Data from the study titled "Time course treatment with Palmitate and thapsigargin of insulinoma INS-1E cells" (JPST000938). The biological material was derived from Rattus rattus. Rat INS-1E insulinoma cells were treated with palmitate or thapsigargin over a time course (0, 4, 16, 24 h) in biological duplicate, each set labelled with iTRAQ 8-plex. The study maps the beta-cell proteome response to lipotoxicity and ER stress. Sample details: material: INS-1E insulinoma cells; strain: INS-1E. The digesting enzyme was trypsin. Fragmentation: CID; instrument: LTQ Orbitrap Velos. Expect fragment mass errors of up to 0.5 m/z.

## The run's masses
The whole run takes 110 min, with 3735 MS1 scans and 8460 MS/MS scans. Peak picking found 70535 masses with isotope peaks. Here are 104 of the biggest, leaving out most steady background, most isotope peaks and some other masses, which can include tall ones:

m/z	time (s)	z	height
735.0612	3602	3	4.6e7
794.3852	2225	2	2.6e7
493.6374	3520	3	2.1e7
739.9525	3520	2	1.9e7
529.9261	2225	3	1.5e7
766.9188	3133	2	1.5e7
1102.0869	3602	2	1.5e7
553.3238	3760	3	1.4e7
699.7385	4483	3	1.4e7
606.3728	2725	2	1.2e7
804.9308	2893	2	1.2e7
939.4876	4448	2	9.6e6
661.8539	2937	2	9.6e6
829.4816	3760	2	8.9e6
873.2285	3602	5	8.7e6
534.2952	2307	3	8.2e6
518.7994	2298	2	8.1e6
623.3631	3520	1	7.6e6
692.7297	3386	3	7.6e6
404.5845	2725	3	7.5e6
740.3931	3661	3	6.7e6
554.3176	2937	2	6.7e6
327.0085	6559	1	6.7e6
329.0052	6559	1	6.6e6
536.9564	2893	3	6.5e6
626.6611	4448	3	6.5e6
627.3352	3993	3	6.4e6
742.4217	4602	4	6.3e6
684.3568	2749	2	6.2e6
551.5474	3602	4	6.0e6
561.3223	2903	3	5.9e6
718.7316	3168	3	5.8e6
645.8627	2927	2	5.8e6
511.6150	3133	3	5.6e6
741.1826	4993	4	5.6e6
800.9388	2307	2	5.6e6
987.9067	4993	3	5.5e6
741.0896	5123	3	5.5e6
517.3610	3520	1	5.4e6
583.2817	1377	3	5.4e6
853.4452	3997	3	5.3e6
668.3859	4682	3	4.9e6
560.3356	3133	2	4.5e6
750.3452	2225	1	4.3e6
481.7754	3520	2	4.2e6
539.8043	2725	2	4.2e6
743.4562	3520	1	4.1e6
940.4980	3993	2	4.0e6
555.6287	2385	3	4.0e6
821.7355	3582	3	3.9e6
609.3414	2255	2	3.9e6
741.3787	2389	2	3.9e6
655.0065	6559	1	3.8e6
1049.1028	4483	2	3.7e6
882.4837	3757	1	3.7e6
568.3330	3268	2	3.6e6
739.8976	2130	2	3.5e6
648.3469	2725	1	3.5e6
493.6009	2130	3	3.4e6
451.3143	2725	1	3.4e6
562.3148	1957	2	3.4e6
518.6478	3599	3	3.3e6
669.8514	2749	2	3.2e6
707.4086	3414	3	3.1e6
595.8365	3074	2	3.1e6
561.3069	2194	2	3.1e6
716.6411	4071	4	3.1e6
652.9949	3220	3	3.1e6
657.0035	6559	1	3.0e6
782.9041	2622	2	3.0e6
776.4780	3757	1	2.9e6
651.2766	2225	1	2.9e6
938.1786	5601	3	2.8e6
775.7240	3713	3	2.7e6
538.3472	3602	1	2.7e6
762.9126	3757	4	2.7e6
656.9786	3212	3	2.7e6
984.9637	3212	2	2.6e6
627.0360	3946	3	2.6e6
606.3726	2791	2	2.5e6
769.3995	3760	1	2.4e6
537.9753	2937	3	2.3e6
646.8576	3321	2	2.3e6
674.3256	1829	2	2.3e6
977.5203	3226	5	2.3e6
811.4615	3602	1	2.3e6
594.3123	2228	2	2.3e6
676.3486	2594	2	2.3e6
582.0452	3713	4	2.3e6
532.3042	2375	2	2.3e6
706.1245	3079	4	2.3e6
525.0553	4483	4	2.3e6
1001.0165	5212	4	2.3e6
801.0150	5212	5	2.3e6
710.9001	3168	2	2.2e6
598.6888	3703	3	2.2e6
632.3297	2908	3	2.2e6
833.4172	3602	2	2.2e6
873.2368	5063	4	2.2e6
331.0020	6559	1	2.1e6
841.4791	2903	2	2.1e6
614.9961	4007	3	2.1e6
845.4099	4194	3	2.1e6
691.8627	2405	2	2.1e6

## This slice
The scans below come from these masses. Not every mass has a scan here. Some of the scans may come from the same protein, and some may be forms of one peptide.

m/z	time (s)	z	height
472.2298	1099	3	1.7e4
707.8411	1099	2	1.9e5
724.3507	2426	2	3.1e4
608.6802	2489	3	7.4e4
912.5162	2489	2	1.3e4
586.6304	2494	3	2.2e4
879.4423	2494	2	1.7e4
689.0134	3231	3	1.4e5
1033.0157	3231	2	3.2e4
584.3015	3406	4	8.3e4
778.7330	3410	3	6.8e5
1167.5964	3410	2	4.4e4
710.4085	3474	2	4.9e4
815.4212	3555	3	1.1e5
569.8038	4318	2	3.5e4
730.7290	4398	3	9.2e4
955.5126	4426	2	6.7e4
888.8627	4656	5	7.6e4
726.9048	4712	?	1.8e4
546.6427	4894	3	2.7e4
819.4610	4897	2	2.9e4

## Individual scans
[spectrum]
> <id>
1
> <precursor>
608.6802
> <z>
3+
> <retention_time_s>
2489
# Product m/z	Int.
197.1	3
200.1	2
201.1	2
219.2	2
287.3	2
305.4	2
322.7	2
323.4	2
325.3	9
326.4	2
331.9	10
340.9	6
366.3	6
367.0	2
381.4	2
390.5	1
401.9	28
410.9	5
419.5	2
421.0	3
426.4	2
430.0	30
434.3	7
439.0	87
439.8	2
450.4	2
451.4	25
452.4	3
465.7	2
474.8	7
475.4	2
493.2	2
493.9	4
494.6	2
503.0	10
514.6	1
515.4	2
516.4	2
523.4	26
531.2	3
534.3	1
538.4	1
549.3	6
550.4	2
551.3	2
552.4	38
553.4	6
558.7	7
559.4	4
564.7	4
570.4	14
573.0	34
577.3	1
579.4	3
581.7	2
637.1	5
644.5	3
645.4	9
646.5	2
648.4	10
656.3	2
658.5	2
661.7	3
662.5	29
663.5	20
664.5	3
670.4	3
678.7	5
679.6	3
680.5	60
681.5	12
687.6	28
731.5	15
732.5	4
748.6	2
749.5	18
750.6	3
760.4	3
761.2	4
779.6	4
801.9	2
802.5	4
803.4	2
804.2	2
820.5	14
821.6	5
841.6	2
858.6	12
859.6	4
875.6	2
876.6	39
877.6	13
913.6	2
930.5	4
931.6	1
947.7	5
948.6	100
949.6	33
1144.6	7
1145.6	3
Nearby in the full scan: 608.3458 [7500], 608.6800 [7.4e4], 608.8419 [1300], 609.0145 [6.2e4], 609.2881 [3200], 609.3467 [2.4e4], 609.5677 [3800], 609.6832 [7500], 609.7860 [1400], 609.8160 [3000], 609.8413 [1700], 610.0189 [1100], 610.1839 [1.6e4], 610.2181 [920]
Putative peptide: (+304.21)-EDLSAQPVQTK(+304.21) (prob. 99%)
Peaks accounted for: 948.6 b6, 439.0 y5++, 680.5 y3, 876.6 y5, 552.4 y2, 573.0 b8++, 949.6 b6 13C, 430.0 y5-H2O++, 662.5 b3, 401.9 b5-H2O++, 687.6 b10++, 523.4 b7++, 451.4 y1, 749.5 b4, 731.5 b4-H2O, 820.5 b5, 877.6 y5 13C, 681.5 y3 13C, 858.6 y5-H2O, 331.9 b3++ or y3-H2O++, 503.0 y6++, 645.4 b3-NH3, 1144.6 b8, 549.3 b2, 553.4 y2 13C, 821.6 b5 13C, 637.1 b9++, 410.9 b5++, 779.6 y4, 802.5 b5-H2O, 732.5 b4-H2O 13C, 750.6 b4 13C, 644.5 b3-H2O, 1145.6 b8 13C, 452.4 y1 13C, 550.4 b2 13C, 803.4 b5-H2O 13C, 646.5 b3-NH3 13C

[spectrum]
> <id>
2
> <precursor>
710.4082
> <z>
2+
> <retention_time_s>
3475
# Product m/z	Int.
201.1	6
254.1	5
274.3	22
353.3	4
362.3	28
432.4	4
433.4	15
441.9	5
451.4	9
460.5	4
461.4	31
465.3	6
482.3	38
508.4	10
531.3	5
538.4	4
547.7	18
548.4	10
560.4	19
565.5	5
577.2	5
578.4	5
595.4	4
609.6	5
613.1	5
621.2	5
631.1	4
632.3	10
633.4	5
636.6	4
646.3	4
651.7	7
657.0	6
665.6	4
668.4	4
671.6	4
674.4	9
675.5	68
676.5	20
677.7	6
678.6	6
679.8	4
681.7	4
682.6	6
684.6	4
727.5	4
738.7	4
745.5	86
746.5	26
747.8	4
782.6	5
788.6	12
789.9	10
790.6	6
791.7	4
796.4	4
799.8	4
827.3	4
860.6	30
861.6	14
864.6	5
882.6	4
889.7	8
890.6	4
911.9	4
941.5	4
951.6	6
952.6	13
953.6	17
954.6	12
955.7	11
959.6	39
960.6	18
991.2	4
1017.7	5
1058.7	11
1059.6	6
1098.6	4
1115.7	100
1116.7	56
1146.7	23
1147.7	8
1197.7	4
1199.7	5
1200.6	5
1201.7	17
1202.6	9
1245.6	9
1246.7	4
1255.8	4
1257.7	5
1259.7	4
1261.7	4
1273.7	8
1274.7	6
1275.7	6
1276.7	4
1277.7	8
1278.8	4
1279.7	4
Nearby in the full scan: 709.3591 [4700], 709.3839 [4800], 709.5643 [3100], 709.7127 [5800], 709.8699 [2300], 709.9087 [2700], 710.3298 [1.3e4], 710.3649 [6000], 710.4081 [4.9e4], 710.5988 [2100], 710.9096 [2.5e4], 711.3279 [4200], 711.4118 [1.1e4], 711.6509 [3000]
Putative peptide: (+304.21)-GVVDLTQEVR (prob. 99%)
Peaks accounted for: 745.5 y6, 675.5 b4, 959.6 y8, 461.4 b2, 860.6 y7, 362.3 b1, 746.5 y6 13C, 1146.7 b8, 274.3 y2, 676.5 b4 13C, 560.4 b3, 960.6 y8 13C, 433.4 a2, 861.6 y7 13C, 788.6 b5, 1058.7 y9, 632.3 y5, 1147.7 b8 13C, 889.7 b6, 1059.6 y9 13C, 531.3 y4, 633.4 y5 13C, 1017.7 b7, 727.5 y6-H2O, 890.6 b6 13C, 941.5 y8-H2O

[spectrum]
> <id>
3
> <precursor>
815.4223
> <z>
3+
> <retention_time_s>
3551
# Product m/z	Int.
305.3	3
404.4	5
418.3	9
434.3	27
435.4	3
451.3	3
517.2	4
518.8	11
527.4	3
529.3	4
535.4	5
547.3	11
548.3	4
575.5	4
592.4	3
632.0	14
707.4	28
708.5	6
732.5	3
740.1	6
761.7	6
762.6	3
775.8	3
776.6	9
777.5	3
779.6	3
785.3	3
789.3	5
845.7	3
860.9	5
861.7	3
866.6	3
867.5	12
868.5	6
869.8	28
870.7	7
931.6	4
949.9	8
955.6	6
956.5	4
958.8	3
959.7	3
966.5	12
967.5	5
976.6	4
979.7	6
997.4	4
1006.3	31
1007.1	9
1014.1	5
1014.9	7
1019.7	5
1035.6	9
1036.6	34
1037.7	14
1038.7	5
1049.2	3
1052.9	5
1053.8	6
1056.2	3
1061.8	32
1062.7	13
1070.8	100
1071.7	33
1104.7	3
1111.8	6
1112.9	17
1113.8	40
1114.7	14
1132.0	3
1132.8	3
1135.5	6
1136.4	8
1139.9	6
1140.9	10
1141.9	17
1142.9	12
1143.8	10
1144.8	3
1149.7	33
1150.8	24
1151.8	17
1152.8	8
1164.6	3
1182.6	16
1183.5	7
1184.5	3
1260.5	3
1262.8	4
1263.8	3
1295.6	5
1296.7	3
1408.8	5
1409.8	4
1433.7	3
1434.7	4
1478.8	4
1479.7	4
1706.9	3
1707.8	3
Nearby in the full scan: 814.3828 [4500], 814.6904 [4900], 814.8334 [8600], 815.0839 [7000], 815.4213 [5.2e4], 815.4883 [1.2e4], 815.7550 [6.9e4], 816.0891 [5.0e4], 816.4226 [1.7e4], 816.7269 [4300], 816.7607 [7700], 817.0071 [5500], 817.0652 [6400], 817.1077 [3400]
Putative peptide: (+304.21)-ETGDC(+57.02)VSELLGK(+304.21)ENER (prob. 99%)
Peaks accounted for: 1070.8 b14++, 1036.6 y6, 1149.7 y7, 1006.3 y15++, 707.4 b4, 869.8 y12++, 434.3 b1, 1150.8 y7 13C, 1182.6 b8, 1037.7 y6 13C, 632.0 y8++, 867.5 b5, 966.5 b6, 518.8 y6++, 547.3 y4, 1035.6 b7-H2O, 418.3 y3, 1183.5 b8 13C, 740.1 y10++, 708.5 b4 13C, 979.7 y5, 955.6 y14++, 868.5 b5 13C, 1295.6 b9, 1408.8 b10, 967.5 b6 13C, 1014.1 b13++, 535.4 b2, 1262.8 y8, 1409.8 b10 13C, 529.3 y4-H2O, 1479.7 y10 13C, 1478.8 y10, 548.3 y4 13C, 1263.8 y8 13C, 592.4 b3, 1164.6 b8-H2O, 435.4 b1 13C, 1296.7 b9 13C

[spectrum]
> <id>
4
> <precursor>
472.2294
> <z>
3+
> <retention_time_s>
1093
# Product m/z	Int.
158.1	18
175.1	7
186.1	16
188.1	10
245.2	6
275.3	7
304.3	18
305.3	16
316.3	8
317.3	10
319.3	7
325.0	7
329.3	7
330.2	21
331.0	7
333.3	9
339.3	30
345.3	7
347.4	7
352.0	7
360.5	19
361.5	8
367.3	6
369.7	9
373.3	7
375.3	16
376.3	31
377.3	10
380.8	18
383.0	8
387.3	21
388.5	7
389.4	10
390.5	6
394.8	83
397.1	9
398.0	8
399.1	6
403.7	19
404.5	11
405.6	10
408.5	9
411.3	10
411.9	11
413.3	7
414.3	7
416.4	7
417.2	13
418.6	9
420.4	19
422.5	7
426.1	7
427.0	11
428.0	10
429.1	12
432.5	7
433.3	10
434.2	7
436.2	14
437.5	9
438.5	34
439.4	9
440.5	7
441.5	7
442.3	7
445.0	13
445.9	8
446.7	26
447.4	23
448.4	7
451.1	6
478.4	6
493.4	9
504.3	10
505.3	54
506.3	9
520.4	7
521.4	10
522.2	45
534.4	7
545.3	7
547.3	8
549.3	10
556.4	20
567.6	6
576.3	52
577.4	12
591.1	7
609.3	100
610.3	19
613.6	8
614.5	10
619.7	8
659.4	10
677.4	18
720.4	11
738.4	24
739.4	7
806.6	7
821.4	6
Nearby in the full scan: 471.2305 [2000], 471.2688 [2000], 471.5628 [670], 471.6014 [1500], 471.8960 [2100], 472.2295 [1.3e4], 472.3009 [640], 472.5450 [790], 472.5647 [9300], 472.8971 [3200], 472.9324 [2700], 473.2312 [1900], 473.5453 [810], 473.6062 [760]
Putative peptide: (+304.21)-AEATESAM(+15.99)ER (prob. 99%)
Peaks accounted for: 609.3 y5, 394.8 b5-H2O++, 505.3 b2, 576.3 b3, 522.2 y4, 438.5 b6-H2O++, 376.3 b1, 738.4 y6, 556.4 b8++, 610.3 y5 13C, 420.4 y7++, 403.7 b5++, 677.4 b4, 158.1 y1-NH3, 304.3 y2, 577.4 b3 13C, 659.4 b4-H2O, 433.3 y3-H2O, 377.3 b1 13C, 369.7 y6++, 506.3 b2 13C, 520.4 y9++, 175.1 y1, 806.6 b5, 739.4 y6 13C

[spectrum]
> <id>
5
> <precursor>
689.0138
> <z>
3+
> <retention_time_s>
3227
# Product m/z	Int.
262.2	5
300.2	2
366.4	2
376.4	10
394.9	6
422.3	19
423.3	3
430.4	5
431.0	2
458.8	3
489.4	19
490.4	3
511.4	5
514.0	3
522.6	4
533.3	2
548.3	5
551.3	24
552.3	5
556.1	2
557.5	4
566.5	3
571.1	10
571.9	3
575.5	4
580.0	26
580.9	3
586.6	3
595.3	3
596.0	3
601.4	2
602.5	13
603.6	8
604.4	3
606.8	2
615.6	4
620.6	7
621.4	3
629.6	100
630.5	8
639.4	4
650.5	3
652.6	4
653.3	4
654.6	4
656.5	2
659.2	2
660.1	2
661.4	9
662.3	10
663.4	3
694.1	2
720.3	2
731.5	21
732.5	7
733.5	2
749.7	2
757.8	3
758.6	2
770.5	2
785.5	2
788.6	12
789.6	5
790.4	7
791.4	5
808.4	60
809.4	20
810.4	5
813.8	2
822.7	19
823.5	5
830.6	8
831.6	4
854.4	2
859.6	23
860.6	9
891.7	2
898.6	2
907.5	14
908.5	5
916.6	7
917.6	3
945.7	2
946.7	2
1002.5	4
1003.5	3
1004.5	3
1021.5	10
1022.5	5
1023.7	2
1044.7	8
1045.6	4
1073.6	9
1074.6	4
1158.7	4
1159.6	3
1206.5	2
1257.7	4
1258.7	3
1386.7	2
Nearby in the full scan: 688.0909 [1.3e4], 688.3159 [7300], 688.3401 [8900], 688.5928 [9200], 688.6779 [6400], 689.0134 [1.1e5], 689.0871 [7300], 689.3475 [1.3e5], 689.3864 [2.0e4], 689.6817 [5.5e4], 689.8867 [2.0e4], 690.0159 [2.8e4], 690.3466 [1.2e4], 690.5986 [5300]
Putative peptide: (+304.21)-AILEGAGQNVEQEC(+57.02)SR (prob. 99%)
Peaks accounted for: 629.6 b10++, 808.4 y6, 580.0 b9++, 551.3 y4, 859.6 b6, 731.5 b4, 809.4 y6 13C, 822.7 b13++, 422.3 y3, 489.4 b2, 907.5 y7, 602.5 b3, 788.6 b5, 376.4 b1, 1021.5 y8, 662.3 y5-NH3, 571.1 b9-H2O++, 661.4 y5-H2O, 860.6 b6 13C, 1044.7 b8, 916.6 b7, 790.4 y6-H2O, 789.6 b5 13C, 908.5 y7 13C, 511.4 y8++, 262.2 y2, 552.3 y4 13C, 1022.5 y8 13C, 575.5 y9++, 1158.7 b9, 1045.6 b8 13C, 639.4 y11++, 1257.7 b10, 423.3 y3 13C, 1159.6 b9 13C, 490.4 b2 13C, 663.4 y5-NH3 13C, 917.6 b7 13C, 1258.7 b10 13C, 898.6 b7-H2O

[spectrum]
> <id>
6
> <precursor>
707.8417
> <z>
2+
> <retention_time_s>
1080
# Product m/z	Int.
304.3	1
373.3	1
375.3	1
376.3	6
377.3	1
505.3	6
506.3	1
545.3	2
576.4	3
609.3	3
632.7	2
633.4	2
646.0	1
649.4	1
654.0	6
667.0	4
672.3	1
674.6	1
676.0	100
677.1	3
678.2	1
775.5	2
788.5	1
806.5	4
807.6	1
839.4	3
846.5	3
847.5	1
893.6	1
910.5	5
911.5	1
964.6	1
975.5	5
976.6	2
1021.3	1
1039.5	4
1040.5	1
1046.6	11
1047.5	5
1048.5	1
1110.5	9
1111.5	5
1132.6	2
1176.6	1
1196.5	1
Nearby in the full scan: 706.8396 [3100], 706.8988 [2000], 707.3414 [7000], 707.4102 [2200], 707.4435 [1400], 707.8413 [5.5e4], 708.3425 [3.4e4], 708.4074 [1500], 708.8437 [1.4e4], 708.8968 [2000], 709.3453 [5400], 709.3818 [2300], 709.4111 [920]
The same neutral mass as scan 4, in a different charge state and at about the same time. Recurring here: scan 4's b1, b3, b5 and y5.
Putative peptide: (+304.21)-AEATESAM(+15.99)ER (prob. 99%)
Peaks accounted for: 376.3 b1, 1111.5 b8, 910.5 y8, 806.5 b5, 1039.5 y9, 609.3 y5, 576.4 b3, 839.4 y7, 911.5 y8 13C, 377.3 b1 13C, 807.6 b5 13C, 1040.5 y9 13C

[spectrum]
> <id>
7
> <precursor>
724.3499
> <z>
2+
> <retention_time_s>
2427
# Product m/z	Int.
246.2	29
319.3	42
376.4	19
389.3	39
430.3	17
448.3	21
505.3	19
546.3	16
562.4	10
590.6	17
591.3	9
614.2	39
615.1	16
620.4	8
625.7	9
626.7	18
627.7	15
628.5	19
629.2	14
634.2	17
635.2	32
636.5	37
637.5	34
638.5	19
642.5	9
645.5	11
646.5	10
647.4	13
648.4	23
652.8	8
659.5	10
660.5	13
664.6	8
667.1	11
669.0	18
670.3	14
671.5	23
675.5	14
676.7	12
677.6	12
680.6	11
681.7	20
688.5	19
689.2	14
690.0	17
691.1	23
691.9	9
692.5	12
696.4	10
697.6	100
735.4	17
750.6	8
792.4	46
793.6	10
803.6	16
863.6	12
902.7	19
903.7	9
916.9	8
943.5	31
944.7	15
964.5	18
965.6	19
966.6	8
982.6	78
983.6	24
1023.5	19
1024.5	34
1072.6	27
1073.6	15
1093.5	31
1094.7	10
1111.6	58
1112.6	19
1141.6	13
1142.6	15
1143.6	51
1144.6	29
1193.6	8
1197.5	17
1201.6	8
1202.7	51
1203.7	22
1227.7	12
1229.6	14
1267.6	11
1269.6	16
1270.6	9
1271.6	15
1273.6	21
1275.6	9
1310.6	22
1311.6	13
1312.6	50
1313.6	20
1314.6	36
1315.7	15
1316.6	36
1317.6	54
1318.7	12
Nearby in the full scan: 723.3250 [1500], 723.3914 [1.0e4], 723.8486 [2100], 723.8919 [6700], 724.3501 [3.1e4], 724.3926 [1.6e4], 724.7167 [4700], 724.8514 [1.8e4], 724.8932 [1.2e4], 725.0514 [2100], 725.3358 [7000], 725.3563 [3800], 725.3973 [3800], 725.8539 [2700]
Putative peptide: not identified

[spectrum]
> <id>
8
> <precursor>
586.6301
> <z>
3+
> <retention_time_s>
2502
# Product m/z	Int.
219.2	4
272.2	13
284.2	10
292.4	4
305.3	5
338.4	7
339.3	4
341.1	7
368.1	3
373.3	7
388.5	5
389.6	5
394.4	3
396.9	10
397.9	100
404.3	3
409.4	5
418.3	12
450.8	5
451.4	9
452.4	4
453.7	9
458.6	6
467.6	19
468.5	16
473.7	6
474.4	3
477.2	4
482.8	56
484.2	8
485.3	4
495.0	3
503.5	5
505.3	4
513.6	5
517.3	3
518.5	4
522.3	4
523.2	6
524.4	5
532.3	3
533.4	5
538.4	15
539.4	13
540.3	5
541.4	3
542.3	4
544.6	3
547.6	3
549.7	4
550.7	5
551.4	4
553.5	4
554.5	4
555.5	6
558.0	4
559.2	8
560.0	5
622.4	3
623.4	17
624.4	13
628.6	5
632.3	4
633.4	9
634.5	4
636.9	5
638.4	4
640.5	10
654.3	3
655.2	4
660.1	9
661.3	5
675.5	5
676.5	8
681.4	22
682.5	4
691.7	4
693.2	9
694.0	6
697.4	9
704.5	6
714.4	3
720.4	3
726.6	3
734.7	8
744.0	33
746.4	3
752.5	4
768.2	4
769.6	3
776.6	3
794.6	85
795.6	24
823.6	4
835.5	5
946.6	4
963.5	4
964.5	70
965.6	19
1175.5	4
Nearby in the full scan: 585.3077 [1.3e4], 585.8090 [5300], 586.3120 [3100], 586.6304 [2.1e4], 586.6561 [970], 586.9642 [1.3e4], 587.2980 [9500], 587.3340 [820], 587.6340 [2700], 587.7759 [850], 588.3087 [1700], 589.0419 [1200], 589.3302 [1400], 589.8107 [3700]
Putative peptide: (+304.21)-GDM(+15.99)GPGEPGGPLTPR (prob. 99%)
Peaks accounted for: 397.9 y8++, 794.6 y8, 964.5 b7, 482.8 b7++, 744.0 b13++, 795.6 y8 13C, 681.4 b4, 965.6 b7 13C, 623.4 y6-NH3, 272.2 y2, 418.3 b6++, 640.5 y6, 693.2 b12++, 697.4 y7, 373.3 y3, 835.5 b6, 477.2 b2, 682.5 b4 13C, 622.4 y6-H2O

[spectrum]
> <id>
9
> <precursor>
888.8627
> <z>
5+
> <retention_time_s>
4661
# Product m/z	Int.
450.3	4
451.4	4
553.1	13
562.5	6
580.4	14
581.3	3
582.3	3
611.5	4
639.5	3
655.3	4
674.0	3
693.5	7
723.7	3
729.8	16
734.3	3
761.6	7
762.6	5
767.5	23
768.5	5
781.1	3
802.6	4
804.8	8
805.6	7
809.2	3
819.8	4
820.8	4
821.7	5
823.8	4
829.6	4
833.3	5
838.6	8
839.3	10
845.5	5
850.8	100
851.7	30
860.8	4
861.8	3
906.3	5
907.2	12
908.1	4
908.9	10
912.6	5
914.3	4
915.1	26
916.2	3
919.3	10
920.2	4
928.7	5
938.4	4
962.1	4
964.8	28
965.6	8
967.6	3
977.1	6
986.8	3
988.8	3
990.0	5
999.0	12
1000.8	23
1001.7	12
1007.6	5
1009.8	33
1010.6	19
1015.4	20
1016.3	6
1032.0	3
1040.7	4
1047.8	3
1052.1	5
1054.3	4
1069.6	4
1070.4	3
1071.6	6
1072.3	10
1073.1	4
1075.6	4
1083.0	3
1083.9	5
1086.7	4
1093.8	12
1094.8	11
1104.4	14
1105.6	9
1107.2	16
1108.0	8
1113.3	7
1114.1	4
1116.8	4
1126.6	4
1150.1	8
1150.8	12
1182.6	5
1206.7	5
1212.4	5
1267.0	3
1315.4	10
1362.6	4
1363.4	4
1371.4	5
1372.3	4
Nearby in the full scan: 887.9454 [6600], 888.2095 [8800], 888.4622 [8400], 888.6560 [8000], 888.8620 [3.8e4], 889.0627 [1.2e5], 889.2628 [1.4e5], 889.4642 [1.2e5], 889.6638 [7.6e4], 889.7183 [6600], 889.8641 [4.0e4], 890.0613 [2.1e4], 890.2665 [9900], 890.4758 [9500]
Putative peptide: (+304.21)-THVTLHGAELC(+57.02)DESYPALLTDIPVGDLNPGEQLEK(+304.21) (prob. 99%)
Peaks accounted for: 850.8 y13++, 1009.8 b15++, 964.8 y15++, 1104.4 y7, 580.4 y2, 553.1 y7++, 907.2 y14++, 1093.8 b17++, 999.0 b25+++, 1150.1 b18++, 838.6 b5-H2O or b20+++, 804.8 b19+++, 693.5 y3, 1007.6 y6, 451.4 y1, 581.3 y2 13C

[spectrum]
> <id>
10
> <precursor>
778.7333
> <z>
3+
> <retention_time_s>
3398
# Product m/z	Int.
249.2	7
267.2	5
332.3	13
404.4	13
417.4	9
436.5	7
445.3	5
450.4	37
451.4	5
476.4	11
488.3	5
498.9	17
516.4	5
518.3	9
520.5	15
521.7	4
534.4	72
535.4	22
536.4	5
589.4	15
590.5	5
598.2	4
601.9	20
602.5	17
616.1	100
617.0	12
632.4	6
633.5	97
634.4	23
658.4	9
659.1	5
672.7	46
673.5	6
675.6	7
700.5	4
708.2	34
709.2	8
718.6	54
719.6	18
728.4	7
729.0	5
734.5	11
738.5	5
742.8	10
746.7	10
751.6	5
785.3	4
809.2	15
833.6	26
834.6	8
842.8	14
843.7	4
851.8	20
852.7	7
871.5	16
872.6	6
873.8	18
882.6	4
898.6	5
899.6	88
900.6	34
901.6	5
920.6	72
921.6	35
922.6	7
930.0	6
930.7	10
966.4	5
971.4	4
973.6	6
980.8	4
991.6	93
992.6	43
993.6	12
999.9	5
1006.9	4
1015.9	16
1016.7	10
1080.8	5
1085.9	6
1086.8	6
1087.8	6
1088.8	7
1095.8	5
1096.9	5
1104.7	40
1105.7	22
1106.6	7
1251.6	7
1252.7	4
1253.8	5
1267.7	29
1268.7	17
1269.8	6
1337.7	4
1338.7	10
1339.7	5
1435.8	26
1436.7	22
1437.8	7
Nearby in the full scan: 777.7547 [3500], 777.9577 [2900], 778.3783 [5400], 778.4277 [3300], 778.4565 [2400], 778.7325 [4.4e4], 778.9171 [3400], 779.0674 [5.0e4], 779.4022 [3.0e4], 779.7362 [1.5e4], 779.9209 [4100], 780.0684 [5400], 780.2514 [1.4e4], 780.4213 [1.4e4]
Putative peptide: (+304.21)-VNDEHPAYLASDEITTVR (prob. 99%)
Peaks accounted for: 616.1 b8++, 633.5 b3, 991.6 y9, 899.6 b5, 920.6 y8, 534.4 b7++, 718.6 y13++ or y6, 672.7 b9++, 992.6 y9 13C, 1104.7 y10, 450.4 b5++, 921.6 y8 13C, 708.2 b10++, 900.6 b5 13C, 1267.7 y11, 833.6 y7, 1435.8 y13, 1436.7 y13 13C, 1105.7 y10 13C, 851.8 y15++, 873.8 b13++, 1268.7 y11 13C, 498.9 b6++, 871.5 a5, 809.2 b12++, 589.4 y5, 404.4 b1, 734.5 a4, 476.4 y4, 1338.7 y12, 518.3 b2, 417.4 y7++, 834.6 y7 13C, 930.0 b14++, 973.6 y9-H2O, 1080.8 b17++, 590.5 y5 13C, 751.6 b11++, 1339.7 y12 13C, 980.8 b15++, 700.5 y6-H2O, 882.6 b5-NH3

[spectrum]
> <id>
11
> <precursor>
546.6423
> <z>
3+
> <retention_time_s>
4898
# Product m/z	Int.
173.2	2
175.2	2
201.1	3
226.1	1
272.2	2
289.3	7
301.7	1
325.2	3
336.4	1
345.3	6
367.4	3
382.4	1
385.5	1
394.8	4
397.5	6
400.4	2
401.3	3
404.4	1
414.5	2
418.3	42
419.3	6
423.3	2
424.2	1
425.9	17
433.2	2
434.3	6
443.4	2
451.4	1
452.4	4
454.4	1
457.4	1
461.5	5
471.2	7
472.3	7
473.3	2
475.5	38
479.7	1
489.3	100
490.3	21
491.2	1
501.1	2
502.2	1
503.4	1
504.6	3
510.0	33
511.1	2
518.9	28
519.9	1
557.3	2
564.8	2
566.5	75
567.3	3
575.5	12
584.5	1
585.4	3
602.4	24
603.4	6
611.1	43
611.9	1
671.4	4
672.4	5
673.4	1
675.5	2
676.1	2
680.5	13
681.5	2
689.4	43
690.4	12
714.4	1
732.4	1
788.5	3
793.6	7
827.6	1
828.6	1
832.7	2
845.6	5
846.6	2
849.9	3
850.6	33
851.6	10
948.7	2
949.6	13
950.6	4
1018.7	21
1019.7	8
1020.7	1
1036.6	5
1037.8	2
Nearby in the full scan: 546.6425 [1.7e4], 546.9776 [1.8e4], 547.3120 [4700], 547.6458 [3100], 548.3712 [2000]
Putative peptide: (+304.21)-FLDLGVSIAENR (prob. 99%)
Peaks accounted for: 489.3 y4, 566.5 b8-H2O++, 611.1 b9++, 689.4 y6, 418.3 y3, 475.5 b6++, 510.0 b7-H2O++, 850.6 b5, 518.9 b7++, 602.4 y5, 490.3 y4 13C, 1018.7 b7-H2O, 425.9 b5++, 949.6 b6, 680.5 b3, 690.4 y6 13C, 575.5 b8++, 851.6 b5 13C, 1019.7 b7-H2O 13C, 793.6 b4, 472.3 y4-NH3, 289.3 y2, 345.3 y6++, 419.3 y3 13C, 603.4 y5 13C, 1036.6 b7, 845.6 y8, 672.4 y6-NH3, 671.4 y6-H2O, 452.4 b1, 950.6 b6 13C, 394.8 y7++, 401.3 y3-NH3, 788.5 y7, 675.5 b10++, 272.2 y2-NH3, 681.5 b3 13C, 473.3 y4-NH3 13C, 1037.8 b7 13C, 846.6 y8 13C, 673.4 y6-NH3 13C

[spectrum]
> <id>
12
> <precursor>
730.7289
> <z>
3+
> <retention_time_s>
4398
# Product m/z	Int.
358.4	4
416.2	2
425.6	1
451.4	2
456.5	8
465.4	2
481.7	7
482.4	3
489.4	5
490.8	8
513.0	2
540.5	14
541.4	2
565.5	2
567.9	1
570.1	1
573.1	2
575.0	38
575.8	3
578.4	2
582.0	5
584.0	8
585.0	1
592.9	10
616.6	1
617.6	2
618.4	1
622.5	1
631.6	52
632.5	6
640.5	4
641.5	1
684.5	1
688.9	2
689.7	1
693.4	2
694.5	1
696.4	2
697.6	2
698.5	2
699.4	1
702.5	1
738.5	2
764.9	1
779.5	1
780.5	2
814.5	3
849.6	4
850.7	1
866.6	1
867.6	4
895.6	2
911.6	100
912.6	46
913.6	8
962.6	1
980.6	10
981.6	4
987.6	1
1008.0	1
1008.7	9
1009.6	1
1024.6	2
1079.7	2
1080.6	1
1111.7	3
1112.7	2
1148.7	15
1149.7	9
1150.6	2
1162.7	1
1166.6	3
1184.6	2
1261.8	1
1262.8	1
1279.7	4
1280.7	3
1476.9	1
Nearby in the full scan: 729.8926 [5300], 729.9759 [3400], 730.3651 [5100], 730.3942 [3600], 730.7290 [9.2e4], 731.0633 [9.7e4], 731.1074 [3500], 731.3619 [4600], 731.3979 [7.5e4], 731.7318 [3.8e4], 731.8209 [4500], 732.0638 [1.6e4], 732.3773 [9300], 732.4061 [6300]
Putative peptide: (+304.21)-C(+57.02)LDSSLVSLPVPESNLR (prob. 99%)
Peaks accounted for: 911.6 y8, 631.6 b9-H2O++, 912.6 y8 13C, 575.0 b8-H2O++, 1148.7 b8-H2O, 540.5 b7++, 980.6 b6, 1008.7 b16++, 1149.7 b8-H2O 13C, 490.8 b6++, 584.0 b8++, 456.5 y8++, 489.4 y4, 1279.7 b9, 981.6 b6 13C, 867.6 b5, 640.5 b9++, 849.6 b5-H2O, 358.4 y6++, 1280.7 b9 13C, 814.5 y7, 1111.7 y10, 1166.6 b8, 738.5 b11++, 513.0 y9++, 698.5 y6-NH3, 1112.7 y10 13C, 850.7 b5-H2O 13C, 699.4 y6-NH3 13C

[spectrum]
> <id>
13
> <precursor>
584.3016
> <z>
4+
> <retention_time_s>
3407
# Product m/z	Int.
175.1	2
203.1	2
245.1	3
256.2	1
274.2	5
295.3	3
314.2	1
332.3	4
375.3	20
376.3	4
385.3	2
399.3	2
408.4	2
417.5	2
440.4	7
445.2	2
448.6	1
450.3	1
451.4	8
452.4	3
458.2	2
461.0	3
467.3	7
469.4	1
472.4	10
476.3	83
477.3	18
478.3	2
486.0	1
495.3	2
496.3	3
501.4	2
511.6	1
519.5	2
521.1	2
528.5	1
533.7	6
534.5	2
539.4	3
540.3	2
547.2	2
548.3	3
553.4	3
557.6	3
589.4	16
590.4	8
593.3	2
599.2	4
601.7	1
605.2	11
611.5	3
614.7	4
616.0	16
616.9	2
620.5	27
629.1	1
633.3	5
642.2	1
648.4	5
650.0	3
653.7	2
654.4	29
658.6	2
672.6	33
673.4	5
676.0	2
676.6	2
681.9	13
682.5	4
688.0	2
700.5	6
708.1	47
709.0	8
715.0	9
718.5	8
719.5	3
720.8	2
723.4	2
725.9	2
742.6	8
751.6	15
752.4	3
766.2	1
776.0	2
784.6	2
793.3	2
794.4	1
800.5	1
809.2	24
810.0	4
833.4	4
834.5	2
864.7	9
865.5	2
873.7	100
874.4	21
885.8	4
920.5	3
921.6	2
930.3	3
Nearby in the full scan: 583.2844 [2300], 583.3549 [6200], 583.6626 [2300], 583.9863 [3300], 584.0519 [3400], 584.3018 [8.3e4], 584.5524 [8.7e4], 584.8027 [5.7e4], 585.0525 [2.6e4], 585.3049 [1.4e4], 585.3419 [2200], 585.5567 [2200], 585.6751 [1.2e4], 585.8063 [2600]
Same neutral mass as scan 10, at another charge and at about the same time. The peaks in common include scan 10's b10++, b11++, b12++, b13++, y4, y5, y7 and y8.
Putative peptide: (+304.21)-VNDEHPAYLASDEITTVR (prob. 99%)
Peaks accounted for: 873.7 b13++, 476.3 y4, 708.1 b10++, 672.6 b9++, 809.2 b12++, 375.3 y3, 477.3 y4 13C, 589.4 y5, 616.0 b8++, 751.6 b11++, 864.7 b13-H2O++, 590.4 y5 13C, 700.5 y6-H2O, 274.2 y2, 633.3 b3, 833.4 y7, 496.3 y9++, 920.5 y8, 175.1 y1, 834.5 y7 13C

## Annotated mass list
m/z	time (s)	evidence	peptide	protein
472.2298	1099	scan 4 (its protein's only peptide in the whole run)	(+304.21)-AEATESAM(+15.99)ER	Hnrnpa2b1 (rests on one peptide)
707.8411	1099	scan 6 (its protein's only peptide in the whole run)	(+304.21)-AEATESAM(+15.99)ER	Hnrnpa2b1 (rests on one peptide)
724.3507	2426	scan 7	not assigned	-
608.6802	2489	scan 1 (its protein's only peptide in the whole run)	(+304.21)-EDLSAQPVQTK(+304.21)	Tjp1 (rests on one peptide)
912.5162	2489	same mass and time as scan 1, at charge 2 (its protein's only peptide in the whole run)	(+304.21)-EDLSAQPVQTK(+304.21)	Tjp1 (rests on one peptide)
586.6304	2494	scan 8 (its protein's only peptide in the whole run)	(+304.21)-GDM(+15.99)GPGEPGGPLTPR	Erf (rests on one peptide)
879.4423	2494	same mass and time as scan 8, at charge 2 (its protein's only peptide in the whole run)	(+304.21)-GDM(+15.99)GPGEPGGPLTPR	Erf (rests on one peptide)
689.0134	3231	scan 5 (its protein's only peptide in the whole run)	(+304.21)-AILEGAGQNVEQEC(+57.02)SR	Parp14 (rests on one peptide)
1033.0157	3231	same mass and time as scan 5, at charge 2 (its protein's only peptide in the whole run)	(+304.21)-AILEGAGQNVEQEC(+57.02)SR	Parp14 (rests on one peptide)
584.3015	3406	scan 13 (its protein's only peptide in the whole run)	(+304.21)-VNDEHPAYLASDEITTVR	Opa1 (rests on one peptide)
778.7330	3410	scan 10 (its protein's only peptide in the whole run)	(+304.21)-VNDEHPAYLASDEITTVR	Opa1 (rests on one peptide)
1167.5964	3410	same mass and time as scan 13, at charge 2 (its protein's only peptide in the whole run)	(+304.21)-VNDEHPAYLASDEITTVR	Opa1 (rests on one peptide)
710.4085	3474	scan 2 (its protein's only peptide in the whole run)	(+304.21)-GVVDLTQEVR	Tnrc18 (rests on one peptide)
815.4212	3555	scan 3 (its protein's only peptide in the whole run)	(+304.21)-ETGDC(+57.02)VSELLGK(+304.21)ENER	Rad18 (rests on one peptide)
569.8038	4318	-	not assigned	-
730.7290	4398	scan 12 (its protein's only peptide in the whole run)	(+304.21)-C(+57.02)LDSSLVSLPVPESNLR	Rif1 (rests on one peptide)
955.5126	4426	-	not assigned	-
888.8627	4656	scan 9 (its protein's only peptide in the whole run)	(+304.21)-THVTLHGAELC(+57.02)DESYPALLTDIPVGDLNPGEQLEK(+304.21)	Trappc11 (rests on one peptide)
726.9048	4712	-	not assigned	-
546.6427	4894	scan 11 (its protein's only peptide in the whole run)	(+304.21)-FLDLGVSIAENR	Rbck1 (rests on one peptide)
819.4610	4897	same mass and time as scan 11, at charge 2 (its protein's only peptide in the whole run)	(+304.21)-FLDLGVSIAENR	Rbck1 (rests on one peptide)